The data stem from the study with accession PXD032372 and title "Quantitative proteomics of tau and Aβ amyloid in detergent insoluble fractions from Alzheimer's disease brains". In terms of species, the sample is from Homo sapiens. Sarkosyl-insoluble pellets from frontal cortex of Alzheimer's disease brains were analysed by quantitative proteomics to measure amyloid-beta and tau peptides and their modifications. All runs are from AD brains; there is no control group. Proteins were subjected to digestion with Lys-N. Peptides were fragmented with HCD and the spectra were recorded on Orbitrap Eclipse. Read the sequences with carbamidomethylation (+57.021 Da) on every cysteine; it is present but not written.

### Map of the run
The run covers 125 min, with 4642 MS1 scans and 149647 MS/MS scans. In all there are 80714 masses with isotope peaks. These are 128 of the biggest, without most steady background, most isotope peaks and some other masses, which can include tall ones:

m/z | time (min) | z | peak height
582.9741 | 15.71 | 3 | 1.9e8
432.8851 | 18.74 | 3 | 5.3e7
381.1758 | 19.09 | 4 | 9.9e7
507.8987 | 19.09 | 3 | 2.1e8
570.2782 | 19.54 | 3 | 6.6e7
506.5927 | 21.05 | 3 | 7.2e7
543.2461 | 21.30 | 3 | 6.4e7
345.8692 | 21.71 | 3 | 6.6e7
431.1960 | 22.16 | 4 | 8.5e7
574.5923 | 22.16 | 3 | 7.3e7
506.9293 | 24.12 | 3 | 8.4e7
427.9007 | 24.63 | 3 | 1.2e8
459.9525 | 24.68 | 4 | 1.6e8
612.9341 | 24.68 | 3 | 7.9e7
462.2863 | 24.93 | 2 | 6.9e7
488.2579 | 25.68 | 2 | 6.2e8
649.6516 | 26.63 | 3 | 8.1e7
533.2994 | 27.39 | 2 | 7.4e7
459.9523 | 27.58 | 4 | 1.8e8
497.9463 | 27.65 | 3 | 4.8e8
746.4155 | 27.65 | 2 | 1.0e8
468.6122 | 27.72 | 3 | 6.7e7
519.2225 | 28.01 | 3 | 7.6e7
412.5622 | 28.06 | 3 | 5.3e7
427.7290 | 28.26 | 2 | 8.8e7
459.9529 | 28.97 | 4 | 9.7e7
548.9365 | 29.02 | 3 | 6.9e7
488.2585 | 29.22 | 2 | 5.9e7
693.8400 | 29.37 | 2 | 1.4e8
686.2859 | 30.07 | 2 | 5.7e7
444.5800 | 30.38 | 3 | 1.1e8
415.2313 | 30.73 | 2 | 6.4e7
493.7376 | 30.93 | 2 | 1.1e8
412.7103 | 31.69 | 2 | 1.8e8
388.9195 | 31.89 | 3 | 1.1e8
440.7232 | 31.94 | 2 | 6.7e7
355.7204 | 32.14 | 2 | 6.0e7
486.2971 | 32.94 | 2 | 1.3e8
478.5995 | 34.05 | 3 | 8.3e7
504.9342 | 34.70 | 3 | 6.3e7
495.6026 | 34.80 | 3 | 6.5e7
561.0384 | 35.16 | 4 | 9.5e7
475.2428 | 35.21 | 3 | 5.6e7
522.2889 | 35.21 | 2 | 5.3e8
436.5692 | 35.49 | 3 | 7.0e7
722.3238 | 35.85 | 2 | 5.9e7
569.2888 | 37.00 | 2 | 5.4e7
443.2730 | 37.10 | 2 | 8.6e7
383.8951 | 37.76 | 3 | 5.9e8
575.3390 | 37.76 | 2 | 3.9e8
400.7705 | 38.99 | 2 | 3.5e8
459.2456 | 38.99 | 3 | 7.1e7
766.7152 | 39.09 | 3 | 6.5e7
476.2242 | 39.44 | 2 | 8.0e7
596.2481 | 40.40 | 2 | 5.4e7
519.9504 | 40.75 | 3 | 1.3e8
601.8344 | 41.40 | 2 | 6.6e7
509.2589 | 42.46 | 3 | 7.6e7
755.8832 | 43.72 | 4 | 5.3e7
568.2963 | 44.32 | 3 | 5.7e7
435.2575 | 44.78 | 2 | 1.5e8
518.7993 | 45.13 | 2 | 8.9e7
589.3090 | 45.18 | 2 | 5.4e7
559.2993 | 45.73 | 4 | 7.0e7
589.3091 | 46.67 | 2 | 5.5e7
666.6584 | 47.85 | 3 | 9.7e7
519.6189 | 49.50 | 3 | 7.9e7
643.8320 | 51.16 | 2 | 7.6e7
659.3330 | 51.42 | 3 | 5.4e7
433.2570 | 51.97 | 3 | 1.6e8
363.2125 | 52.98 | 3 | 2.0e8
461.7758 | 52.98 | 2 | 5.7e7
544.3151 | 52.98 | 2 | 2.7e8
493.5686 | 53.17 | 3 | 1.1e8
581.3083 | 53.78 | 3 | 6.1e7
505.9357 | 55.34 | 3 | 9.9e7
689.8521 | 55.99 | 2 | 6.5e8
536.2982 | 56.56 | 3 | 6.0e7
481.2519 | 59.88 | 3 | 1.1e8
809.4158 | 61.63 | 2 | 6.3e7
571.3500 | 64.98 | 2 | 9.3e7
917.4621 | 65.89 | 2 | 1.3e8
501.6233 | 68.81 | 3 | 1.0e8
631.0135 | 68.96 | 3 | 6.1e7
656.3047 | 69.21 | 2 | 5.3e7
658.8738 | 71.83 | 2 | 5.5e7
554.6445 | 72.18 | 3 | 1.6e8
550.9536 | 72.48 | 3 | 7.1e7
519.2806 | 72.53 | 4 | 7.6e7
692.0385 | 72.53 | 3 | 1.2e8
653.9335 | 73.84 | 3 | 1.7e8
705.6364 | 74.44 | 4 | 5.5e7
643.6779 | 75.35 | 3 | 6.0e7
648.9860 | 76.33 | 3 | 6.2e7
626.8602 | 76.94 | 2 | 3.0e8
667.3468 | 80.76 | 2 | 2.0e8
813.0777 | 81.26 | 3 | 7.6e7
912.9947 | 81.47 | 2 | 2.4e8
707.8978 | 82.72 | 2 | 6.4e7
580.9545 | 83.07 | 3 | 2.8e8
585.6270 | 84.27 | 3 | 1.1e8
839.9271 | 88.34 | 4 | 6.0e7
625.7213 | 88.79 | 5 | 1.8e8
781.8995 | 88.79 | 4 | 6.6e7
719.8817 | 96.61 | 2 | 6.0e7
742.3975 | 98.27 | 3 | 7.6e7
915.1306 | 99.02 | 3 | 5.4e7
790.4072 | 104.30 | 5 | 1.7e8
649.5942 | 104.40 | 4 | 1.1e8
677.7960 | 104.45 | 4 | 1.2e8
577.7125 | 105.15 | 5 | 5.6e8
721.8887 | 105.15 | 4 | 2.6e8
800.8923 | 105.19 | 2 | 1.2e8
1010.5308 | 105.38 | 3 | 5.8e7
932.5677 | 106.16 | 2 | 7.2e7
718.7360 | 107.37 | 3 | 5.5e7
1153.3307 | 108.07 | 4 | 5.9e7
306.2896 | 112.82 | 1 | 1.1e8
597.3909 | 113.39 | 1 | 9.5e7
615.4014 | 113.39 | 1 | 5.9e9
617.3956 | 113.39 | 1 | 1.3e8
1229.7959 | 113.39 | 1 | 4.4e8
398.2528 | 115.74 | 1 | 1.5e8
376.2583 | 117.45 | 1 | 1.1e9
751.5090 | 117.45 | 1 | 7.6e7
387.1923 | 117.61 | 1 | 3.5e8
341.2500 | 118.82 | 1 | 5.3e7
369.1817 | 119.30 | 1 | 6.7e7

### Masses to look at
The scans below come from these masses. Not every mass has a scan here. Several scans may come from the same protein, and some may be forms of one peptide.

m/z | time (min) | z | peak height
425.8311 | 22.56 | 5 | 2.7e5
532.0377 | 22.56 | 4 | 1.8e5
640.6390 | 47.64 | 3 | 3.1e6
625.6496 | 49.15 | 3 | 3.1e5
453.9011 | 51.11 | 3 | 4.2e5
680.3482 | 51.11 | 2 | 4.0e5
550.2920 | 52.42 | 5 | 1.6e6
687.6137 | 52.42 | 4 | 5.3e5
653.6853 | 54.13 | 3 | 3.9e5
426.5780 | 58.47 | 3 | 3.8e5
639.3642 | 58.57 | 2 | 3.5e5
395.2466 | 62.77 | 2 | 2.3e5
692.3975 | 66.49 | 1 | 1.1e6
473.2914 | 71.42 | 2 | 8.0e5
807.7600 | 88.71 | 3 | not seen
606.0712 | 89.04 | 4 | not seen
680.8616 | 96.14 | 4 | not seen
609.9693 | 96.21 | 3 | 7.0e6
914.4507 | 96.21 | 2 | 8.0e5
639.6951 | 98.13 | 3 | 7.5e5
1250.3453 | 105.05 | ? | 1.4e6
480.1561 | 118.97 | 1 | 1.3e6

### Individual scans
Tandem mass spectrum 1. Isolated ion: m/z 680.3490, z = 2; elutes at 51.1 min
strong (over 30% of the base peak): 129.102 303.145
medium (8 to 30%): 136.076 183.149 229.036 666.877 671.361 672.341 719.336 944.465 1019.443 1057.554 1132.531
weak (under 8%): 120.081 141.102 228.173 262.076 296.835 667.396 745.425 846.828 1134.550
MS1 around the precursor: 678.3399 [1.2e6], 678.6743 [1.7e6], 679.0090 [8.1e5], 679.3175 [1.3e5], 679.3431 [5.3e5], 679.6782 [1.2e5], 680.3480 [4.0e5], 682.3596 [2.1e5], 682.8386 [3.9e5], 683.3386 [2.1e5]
Best match: KVIGQDSSEIHF - 0.90
Protein: Small ubiquitin-related modifier 1 (SUMO1, P63165)
Assigned peaks:
Imm-F: 120.081
b_2: 228.173
y_2: 303.145
y_6: 719.336
b_9: 944.465
y_9: 1019.443
b_10: 1057.554
y_10: 1132.531

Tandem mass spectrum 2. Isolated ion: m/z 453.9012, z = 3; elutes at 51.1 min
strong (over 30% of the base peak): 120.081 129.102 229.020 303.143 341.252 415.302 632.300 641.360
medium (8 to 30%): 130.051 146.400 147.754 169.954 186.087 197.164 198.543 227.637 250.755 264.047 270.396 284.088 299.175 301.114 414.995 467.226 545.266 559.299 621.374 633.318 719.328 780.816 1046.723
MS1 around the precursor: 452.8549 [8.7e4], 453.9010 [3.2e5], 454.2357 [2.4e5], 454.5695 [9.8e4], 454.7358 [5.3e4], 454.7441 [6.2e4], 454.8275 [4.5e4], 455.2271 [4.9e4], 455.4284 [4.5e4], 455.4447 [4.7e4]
Best match: KVIGQDSSEIHF - 0.90
Protein: Small ubiquitin-related modifier 1 (SUMO1, P63165)
Assigned peaks:
Imm-F: 120.081
internal-GQD: 301.114
y_2: 303.143
b_3: 341.252
y_4: 545.266
y_5: 632.300
b_6: 641.360
y_6: 719.328

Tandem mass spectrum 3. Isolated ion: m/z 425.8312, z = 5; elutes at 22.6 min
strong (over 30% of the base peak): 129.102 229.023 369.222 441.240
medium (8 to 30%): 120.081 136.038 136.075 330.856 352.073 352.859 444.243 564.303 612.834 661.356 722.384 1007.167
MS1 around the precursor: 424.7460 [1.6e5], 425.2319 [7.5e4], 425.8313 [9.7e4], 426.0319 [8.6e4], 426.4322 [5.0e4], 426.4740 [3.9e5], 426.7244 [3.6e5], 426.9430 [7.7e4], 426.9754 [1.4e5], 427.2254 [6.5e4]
Best match: KEGKYTPPPHHIGKGEPRP - 0.90
Protein: NADH dehydrogenase [ubiquinone] iron-sulfur protein 5 (NDUFS5, O43920)
Assigned peaks:
Imm-Y: 136.075
y_9+++: 330.856
y_3: 369.222
y_12+++: 441.240
y_10++: 564.303
y_11++: 612.834
y_12++: 661.356
y_7-H2O: 722.384

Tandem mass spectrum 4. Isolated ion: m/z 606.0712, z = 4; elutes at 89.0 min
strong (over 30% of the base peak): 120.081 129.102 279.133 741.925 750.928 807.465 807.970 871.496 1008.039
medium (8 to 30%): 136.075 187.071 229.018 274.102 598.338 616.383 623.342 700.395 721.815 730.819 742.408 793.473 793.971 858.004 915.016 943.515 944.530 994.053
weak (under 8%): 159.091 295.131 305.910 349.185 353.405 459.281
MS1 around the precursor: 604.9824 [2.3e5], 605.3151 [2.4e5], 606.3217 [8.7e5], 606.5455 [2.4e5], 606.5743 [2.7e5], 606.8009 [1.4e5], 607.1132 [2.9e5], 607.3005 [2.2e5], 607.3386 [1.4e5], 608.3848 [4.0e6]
Best match: KRFGLNIDRWLTIQSGEQPY - 0.90
Protein: NADH dehydrogenase [ubiquinone] iron-sulfur protein 5 (NDUFS5, O43920)
Assigned peaks:
Imm-F: 120.081
Imm-Y: 136.075
Imm-W: 159.091
internal-GE: 187.071
internal-SGE: 274.102
y_2: 279.133
b_11++: 700.395
b_12-H2O++: 741.925
b_12-NH3++: 742.408
b_12++: 750.928
b_13++: 807.465
b_13++ M+1: 807.970
b_14++: 871.496
b_15++: 915.016
b_16++: 943.515
b_8: 944.530
b_17++: 1008.039

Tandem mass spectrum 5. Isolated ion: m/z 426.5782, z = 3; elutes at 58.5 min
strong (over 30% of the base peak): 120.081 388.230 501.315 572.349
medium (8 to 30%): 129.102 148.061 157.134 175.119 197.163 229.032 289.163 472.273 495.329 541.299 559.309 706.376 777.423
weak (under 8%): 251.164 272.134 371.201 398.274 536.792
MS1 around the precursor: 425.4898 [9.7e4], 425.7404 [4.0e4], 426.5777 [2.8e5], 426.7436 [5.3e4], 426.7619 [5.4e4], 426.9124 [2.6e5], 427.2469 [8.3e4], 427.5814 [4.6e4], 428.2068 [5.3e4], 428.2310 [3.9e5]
Best match: KTELSFALVNR - 0.99
Protein: Bis(5'-adenosyl)-triphosphatase (FHIT, P49789)
Assigned peaks:
Imm-F: 120.081
y_1: 175.119
y_4++: 251.164
y_2-NH3: 272.134
y_2: 289.163
y_3-NH3: 371.201
y_3: 388.230
b_4: 472.273
y_4: 501.315
b_5-H2O: 541.299
b_5: 559.309
y_5: 572.349
b_6: 706.376
b_7: 777.423

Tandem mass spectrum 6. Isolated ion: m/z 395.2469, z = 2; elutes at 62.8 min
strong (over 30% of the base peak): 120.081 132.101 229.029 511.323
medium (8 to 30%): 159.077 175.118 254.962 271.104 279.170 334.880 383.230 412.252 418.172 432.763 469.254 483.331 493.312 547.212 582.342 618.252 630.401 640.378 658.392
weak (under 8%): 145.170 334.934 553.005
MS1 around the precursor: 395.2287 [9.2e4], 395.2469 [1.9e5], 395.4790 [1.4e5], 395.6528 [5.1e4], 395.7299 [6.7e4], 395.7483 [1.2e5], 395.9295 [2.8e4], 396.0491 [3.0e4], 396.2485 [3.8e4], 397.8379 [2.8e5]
Best match: KPSVVFL - 0.80 or none of these - 0.20
Protein: Bis(5'-adenosyl)-triphosphatase (FHIT, P49789), if the peptide is right
Assigned peaks:
Imm-F: 120.081
y_1: 132.101
y_2: 279.170
internal-PSVV: 383.230
b_4: 412.252
a_5: 483.331
b_5-H2O: 493.312
b_5: 511.323
a_6: 630.401
b_6-H2O: 640.378
b_6: 658.392

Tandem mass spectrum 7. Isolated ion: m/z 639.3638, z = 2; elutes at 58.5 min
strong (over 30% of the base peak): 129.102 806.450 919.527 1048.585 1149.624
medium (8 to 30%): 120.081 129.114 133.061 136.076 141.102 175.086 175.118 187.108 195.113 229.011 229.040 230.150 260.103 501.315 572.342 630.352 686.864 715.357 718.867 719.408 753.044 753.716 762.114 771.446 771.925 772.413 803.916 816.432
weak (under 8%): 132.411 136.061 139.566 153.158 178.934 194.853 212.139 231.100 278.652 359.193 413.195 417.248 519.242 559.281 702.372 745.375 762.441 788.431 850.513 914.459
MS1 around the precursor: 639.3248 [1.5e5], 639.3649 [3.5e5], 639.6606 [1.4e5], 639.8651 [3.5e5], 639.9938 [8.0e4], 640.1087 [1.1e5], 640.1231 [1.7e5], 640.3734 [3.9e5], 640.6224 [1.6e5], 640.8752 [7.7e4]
Same neutral mass as scan 5, in a different charge state and at about the same time. Shared peaks include that scan's y_1, y_4 and y_5.
Best match: KTELSFALVNR - 0.99
Protein: Bis(5'-adenosyl)-triphosphatase (FHIT, P49789)
Assigned peaks:
Imm-F: 120.081
Imm-R: 129.114
y_1: 175.118
b_2-H2O: 212.139
b_2: 230.150
b_3: 359.193
y_4: 501.315
y_5: 572.342
parent-H2O++: 630.352
y_6: 719.408
y_7-H2O: 788.431
y_7: 806.450
y_8: 919.527
y_9: 1048.585
y_10: 1149.624

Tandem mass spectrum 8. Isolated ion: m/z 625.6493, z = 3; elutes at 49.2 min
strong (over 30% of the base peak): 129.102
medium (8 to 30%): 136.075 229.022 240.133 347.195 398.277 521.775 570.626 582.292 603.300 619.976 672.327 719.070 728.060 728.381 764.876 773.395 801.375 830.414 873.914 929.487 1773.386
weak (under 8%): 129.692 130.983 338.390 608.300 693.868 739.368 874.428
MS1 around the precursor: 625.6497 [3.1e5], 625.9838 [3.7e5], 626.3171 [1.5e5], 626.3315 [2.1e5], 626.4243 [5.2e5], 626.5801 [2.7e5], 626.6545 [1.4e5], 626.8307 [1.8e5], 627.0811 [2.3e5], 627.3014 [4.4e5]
Best match: KSAAENAEKIEDELKAE - 0.90
Protein: Isoform 4 of Leucine-rich repeat flightless-interacting protein 1 (LRRFIP1, Q32MZ4-4)
Assigned peaks:
y_3: 347.195
b_10++: 521.775
parent-NH3+++: 619.976
b_7: 672.327
b_14++: 764.876
b_8: 801.375
y_15++: 830.414
y_16++: 873.914
b_9: 929.487

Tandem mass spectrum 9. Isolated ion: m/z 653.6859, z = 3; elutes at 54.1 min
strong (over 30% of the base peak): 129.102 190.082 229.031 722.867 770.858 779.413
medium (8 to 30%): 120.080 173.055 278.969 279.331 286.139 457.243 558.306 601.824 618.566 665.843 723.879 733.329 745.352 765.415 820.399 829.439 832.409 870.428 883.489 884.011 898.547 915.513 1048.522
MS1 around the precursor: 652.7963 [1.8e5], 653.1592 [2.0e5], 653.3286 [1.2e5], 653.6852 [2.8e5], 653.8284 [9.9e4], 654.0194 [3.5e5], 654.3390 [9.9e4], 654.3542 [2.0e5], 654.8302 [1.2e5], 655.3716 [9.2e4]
Best match: KVSRQSVLCGSQNIVLNG - 0.90
Protein: Dynactin subunit 5 (DCTN5, Q9BTE1)
Assigned peaks:
y_2-NH3: 173.055
y_2: 190.082
y_3-NH3: 286.139
b_10++: 558.306
b_11++: 601.824
b_12++: 665.843
b_13++: 722.867
b_14++: 779.413
b_8: 898.547

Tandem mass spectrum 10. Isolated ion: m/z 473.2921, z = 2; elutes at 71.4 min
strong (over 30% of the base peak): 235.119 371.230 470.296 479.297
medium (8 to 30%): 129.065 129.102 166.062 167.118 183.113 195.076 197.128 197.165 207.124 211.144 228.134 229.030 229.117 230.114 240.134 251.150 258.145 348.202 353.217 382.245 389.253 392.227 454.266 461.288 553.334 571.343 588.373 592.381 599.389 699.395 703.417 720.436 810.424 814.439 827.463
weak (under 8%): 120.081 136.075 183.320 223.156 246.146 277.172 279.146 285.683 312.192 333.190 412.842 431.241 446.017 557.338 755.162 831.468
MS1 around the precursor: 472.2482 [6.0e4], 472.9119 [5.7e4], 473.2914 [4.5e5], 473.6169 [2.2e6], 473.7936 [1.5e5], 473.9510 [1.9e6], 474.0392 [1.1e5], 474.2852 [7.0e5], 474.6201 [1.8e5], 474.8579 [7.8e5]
Best match: KFLPLTQV - 0.40 or none of these - 0.60
Protein: Dynactin subunit 5 (DCTN5, Q9BTE1), if the peptide is right
Assigned peaks:
Imm-F: 120.081
y_2-H2O: 228.134
y_2-NH3: 229.117
y_2: 246.146
b_3: 389.253
y_5: 557.338
b_5: 599.389
Probably mixed in: KELVTQQLPHLL, 3+, precursor 473.62. Ions: b_2 258.145, b_3 371.230, y_3 382.245, b_4 470.296, y_4 479.297, b_5 571.343, y_5 592.381, y_6 720.436, b_7 827.463

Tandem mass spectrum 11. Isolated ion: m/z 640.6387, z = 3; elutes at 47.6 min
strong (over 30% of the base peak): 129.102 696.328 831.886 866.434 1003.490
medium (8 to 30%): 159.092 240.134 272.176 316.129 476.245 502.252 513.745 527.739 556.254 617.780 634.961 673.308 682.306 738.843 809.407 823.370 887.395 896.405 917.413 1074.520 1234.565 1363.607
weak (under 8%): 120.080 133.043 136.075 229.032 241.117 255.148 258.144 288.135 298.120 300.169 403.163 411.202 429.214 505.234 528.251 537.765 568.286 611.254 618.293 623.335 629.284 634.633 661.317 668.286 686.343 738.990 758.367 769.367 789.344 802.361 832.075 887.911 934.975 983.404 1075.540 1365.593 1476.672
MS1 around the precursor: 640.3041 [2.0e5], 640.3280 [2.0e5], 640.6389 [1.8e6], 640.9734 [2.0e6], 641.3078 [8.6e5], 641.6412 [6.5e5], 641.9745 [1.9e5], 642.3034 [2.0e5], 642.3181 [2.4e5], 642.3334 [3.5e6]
Best match: KEWIECAHGIGYTRAE - 0.99
Protein: NADH dehydrogenase [ubiquinone] iron-sulfur protein 5 (NDUFS5, O43920)
Assigned peaks:
Imm-C(cam): 133.043
Imm-Y: 136.075
Imm-W: 159.092
b_2-H2O: 240.134
b_2-NH3: 241.117
b_2: 258.144
internal-WI-CO: 272.176
internal-EW-CO: 288.135
internal-EW-H2O: 298.120
internal-WI: 300.169
internal-EW: 316.129
internal-IEC: 403.163
internal-EWI-H2O: 411.202
internal-EWI: 429.214
y_4: 476.245
y_9++: 502.252
b_8++: 527.739
y_10++: 537.765
b_9++: 556.254
y_11++: 617.780
parent-H2O+++: 634.633
parent-NH3+++: 634.961
y_12-H2O++: 673.308
y_12++: 682.306
b_5: 686.343
y_6: 696.328
y_13++: 738.843
y_7: 809.407
y_14-NH3++: 823.370
y_14++: 831.886
y_8: 866.434
y_15-H2O++: 887.395
y_15++: 896.405
b_7: 917.413
y_9: 1003.490
y_10: 1074.520
y_11: 1234.565
y_12: 1363.607
y_13: 1476.672

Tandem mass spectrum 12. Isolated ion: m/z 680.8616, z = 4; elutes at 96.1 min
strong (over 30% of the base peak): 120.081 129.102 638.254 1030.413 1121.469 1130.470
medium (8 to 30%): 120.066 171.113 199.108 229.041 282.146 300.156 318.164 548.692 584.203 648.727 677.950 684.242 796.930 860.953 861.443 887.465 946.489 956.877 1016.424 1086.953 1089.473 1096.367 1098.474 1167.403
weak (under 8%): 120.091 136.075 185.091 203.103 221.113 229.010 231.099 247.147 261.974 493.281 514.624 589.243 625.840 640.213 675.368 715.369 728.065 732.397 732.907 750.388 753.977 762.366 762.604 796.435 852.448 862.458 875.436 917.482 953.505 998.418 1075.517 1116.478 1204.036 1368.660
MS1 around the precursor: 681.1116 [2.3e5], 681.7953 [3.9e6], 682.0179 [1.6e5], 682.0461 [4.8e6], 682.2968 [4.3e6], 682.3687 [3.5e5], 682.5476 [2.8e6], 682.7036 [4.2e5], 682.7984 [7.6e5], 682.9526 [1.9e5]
Best match: KSEQEITALEQNVIRLESQVSRY - 0.90
Protein: Isoform 4 of Leucine-rich repeat flightless-interacting protein 1 (LRRFIP1, Q32MZ4-4)
Assigned peaks:
Imm-Y: 136.075
b_2-NH3: 199.108
y_5-NH3++: 318.164
y_10++: 625.840
y_11++: 675.368
b_6: 715.369
y_12++: 732.397
y_13++: 796.435
y_14-NH3++: 852.448
y_14++: 860.953
b_8: 887.465
y_15++: 917.482

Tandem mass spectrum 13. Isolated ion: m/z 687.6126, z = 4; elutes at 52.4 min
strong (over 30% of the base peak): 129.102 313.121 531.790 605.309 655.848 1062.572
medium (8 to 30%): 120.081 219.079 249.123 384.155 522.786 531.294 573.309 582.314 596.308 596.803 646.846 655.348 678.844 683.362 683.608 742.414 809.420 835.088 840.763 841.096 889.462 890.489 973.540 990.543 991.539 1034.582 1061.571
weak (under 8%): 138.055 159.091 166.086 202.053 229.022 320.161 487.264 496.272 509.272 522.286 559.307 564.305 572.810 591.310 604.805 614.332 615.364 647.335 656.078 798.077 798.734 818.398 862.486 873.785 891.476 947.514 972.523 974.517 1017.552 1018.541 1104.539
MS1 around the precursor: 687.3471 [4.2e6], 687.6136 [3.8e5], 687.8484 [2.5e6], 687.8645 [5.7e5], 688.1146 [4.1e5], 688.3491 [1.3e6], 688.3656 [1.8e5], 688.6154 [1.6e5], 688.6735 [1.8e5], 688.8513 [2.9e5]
Best match: KVQAINVSSRFEEEIKAEQEERK - 0.90
Protein: EF-hand domain-containing protein D2 (EFHD2, Q96C19)
Assigned peaks:
Imm-F: 120.081
y_1-H2O: 129.102
y_8++: 509.272
parent-NH3++++: 683.362
parent-NH3++++ M+1: 683.608
y_20+++: 798.077
b_14++: 809.420
y_6: 818.398
y_21+++: 840.763
y_21+++ M+1: 841.096
y_22+++: 873.785
y_8: 1017.552
y_18++: 1104.539

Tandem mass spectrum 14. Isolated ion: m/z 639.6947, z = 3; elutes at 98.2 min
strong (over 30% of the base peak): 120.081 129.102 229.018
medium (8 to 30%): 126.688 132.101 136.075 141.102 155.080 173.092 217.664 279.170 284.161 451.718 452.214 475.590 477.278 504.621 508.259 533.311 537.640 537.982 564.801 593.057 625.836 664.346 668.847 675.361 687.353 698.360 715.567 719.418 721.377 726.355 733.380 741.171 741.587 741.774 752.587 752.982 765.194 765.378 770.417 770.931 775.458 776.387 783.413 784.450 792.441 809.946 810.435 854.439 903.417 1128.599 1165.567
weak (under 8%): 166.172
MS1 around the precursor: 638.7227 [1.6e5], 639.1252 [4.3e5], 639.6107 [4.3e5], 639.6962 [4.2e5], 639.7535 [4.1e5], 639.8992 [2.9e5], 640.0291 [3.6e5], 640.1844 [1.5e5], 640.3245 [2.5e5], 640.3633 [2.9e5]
Best match: [Acetyl]-SFRFGQHLIKPSVVFL - 0.90
Protein: Bis(5'-adenosyl)-triphosphatase (FHIT, P49789)
Assigned peaks:
Imm-F: 120.081
y_1: 132.101
y_2: 279.170
internal-PSV: 284.161
b_7++: 451.718
b_8++: 508.259
b_9++: 564.801
b_6: 765.378
b_13++: 770.417
b_9: 1128.599

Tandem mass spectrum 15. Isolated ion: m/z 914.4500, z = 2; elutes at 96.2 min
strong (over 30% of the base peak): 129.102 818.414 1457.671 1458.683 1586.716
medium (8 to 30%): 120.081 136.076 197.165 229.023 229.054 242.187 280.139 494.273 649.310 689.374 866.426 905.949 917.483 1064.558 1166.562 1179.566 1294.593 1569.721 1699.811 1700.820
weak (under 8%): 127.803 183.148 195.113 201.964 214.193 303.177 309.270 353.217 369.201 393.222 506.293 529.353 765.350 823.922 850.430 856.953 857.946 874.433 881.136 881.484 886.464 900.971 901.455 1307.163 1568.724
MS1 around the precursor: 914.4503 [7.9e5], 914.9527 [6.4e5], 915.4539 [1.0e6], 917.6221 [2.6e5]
Best match: KIEYDDFVECLLRQ - 0.99
Protein: NADH dehydrogenase [ubiquinone] iron-sulfur protein 5 (NDUFS5, O43920)
Assigned peaks:
Imm-F: 120.081
Imm-Y: 136.076
a_2: 214.193
b_2: 242.187
y_2: 303.177
b_3-H2O: 353.217
y_4: 529.353
b_5: 649.310
y_5: 689.374
y_6: 818.414
parent-NH3++: 905.949
y_7: 917.483
y_8: 1064.558
y_9: 1179.566
y_10: 1294.593
y_11: 1457.671
y_11 M+1: 1458.683
y_12-H2O: 1568.724
y_12-H2O M+1: 1569.721
y_12: 1586.716
y_13: 1699.811
y_13 M+1: 1700.820

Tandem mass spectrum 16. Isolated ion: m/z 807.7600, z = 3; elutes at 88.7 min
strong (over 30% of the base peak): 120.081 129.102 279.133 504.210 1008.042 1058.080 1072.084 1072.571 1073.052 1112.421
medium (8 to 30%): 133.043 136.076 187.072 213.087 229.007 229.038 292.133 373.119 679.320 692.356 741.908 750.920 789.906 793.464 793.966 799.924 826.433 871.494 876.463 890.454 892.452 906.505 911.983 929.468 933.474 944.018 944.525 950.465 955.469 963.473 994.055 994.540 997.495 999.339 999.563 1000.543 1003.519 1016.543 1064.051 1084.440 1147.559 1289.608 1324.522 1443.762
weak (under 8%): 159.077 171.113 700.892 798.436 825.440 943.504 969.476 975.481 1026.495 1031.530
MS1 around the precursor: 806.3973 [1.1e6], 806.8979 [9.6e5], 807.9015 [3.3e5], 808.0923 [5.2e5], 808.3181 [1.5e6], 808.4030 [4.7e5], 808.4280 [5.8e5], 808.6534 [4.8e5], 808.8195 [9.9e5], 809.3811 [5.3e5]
Same neutral mass as scan 4, at another charge and at about the same time. Recurring here: that scan's b_8, b_12++, b_14++, b_17++ and y_2.
Best match: KRFGLNIDRWLTIQSGEQPY - 0.90
Protein: NADH dehydrogenase [ubiquinone] iron-sulfur protein 5 (NDUFS5, O43920)
Assigned peaks:
Imm-F: 120.081
Imm-Y: 136.076
y_2: 279.133
b_12-H2O++: 741.908
b_12++: 750.920
b_14++: 871.494
b_15-NH3++: 906.505
b_8: 944.525
b_17++: 1008.042
b_18++: 1072.084

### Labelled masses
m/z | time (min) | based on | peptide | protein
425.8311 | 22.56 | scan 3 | KEGKYTPPPHHIGKGEPRP | NDUFS5
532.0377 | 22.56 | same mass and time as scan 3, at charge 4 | KEGKYTPPPHHIGKGEPRP | NDUFS5
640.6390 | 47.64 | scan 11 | KEWIECAHGIGYTRAE | NDUFS5
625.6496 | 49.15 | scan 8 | KSAAENAEKIEDELKAE | LRRFIP1
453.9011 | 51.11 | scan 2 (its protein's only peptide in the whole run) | KVIGQDSSEIHF | SUMO1 (rests on one peptide)
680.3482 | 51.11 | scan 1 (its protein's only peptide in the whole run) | KVIGQDSSEIHF | SUMO1 (rests on one peptide)
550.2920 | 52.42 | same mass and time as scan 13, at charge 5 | KVQAINVSSRFEEEIKAEQEERK | EFHD2
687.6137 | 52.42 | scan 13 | KVQAINVSSRFEEEIKAEQEERK | EFHD2
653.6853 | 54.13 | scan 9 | KVSRQSVLCGSQNIVLNG | DCTN5
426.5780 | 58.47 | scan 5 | KTELSFALVNR | FHIT
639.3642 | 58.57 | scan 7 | KTELSFALVNR | FHIT
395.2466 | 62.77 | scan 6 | KPSVVFL (uncertain) | FHIT, if the peptide is right
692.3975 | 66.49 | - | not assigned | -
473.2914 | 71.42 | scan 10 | KFLPLTQV (only a guess) | DCTN5, if the peptide is right
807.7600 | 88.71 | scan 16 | KRFGLNIDRWLTIQSGEQPY | NDUFS5
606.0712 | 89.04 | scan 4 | KRFGLNIDRWLTIQSGEQPY | NDUFS5
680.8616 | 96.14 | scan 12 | KSEQEITALEQNVIRLESQVSRY | LRRFIP1
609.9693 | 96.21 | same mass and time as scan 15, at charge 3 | KIEYDDFVECLLRQ | NDUFS5
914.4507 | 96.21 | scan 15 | KIEYDDFVECLLRQ | NDUFS5
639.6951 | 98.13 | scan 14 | [Acetyl]-SFRFGQHLIKPSVVFL | FHIT
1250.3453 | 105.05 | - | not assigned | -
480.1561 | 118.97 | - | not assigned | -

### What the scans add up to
- Scans 3, 4, 11, 15 and 16: 4 peptides of NADH dehydrogenase [ubiquinone] iron-sulfur protein 5 (NDUFS5, O43920). These scans cover residues 8-27, 38-53, 57-70 and 88-106 of its 106 residues.
- Scans 5, 7 and 14: 2 peptides of Bis(5'-adenosyl)-triphosphatase (FHIT, P49789). These scans cover residues 2-28 of its 147 residues. Scan 6 may belong here too.
- Scans 8 and 12: 2 peptides of Isoform 4 of Leucine-rich repeat flightless-interacting protein 1 (LRRFIP1, Q32MZ4-4). These scans cover residues 558-597 of its 640 residues.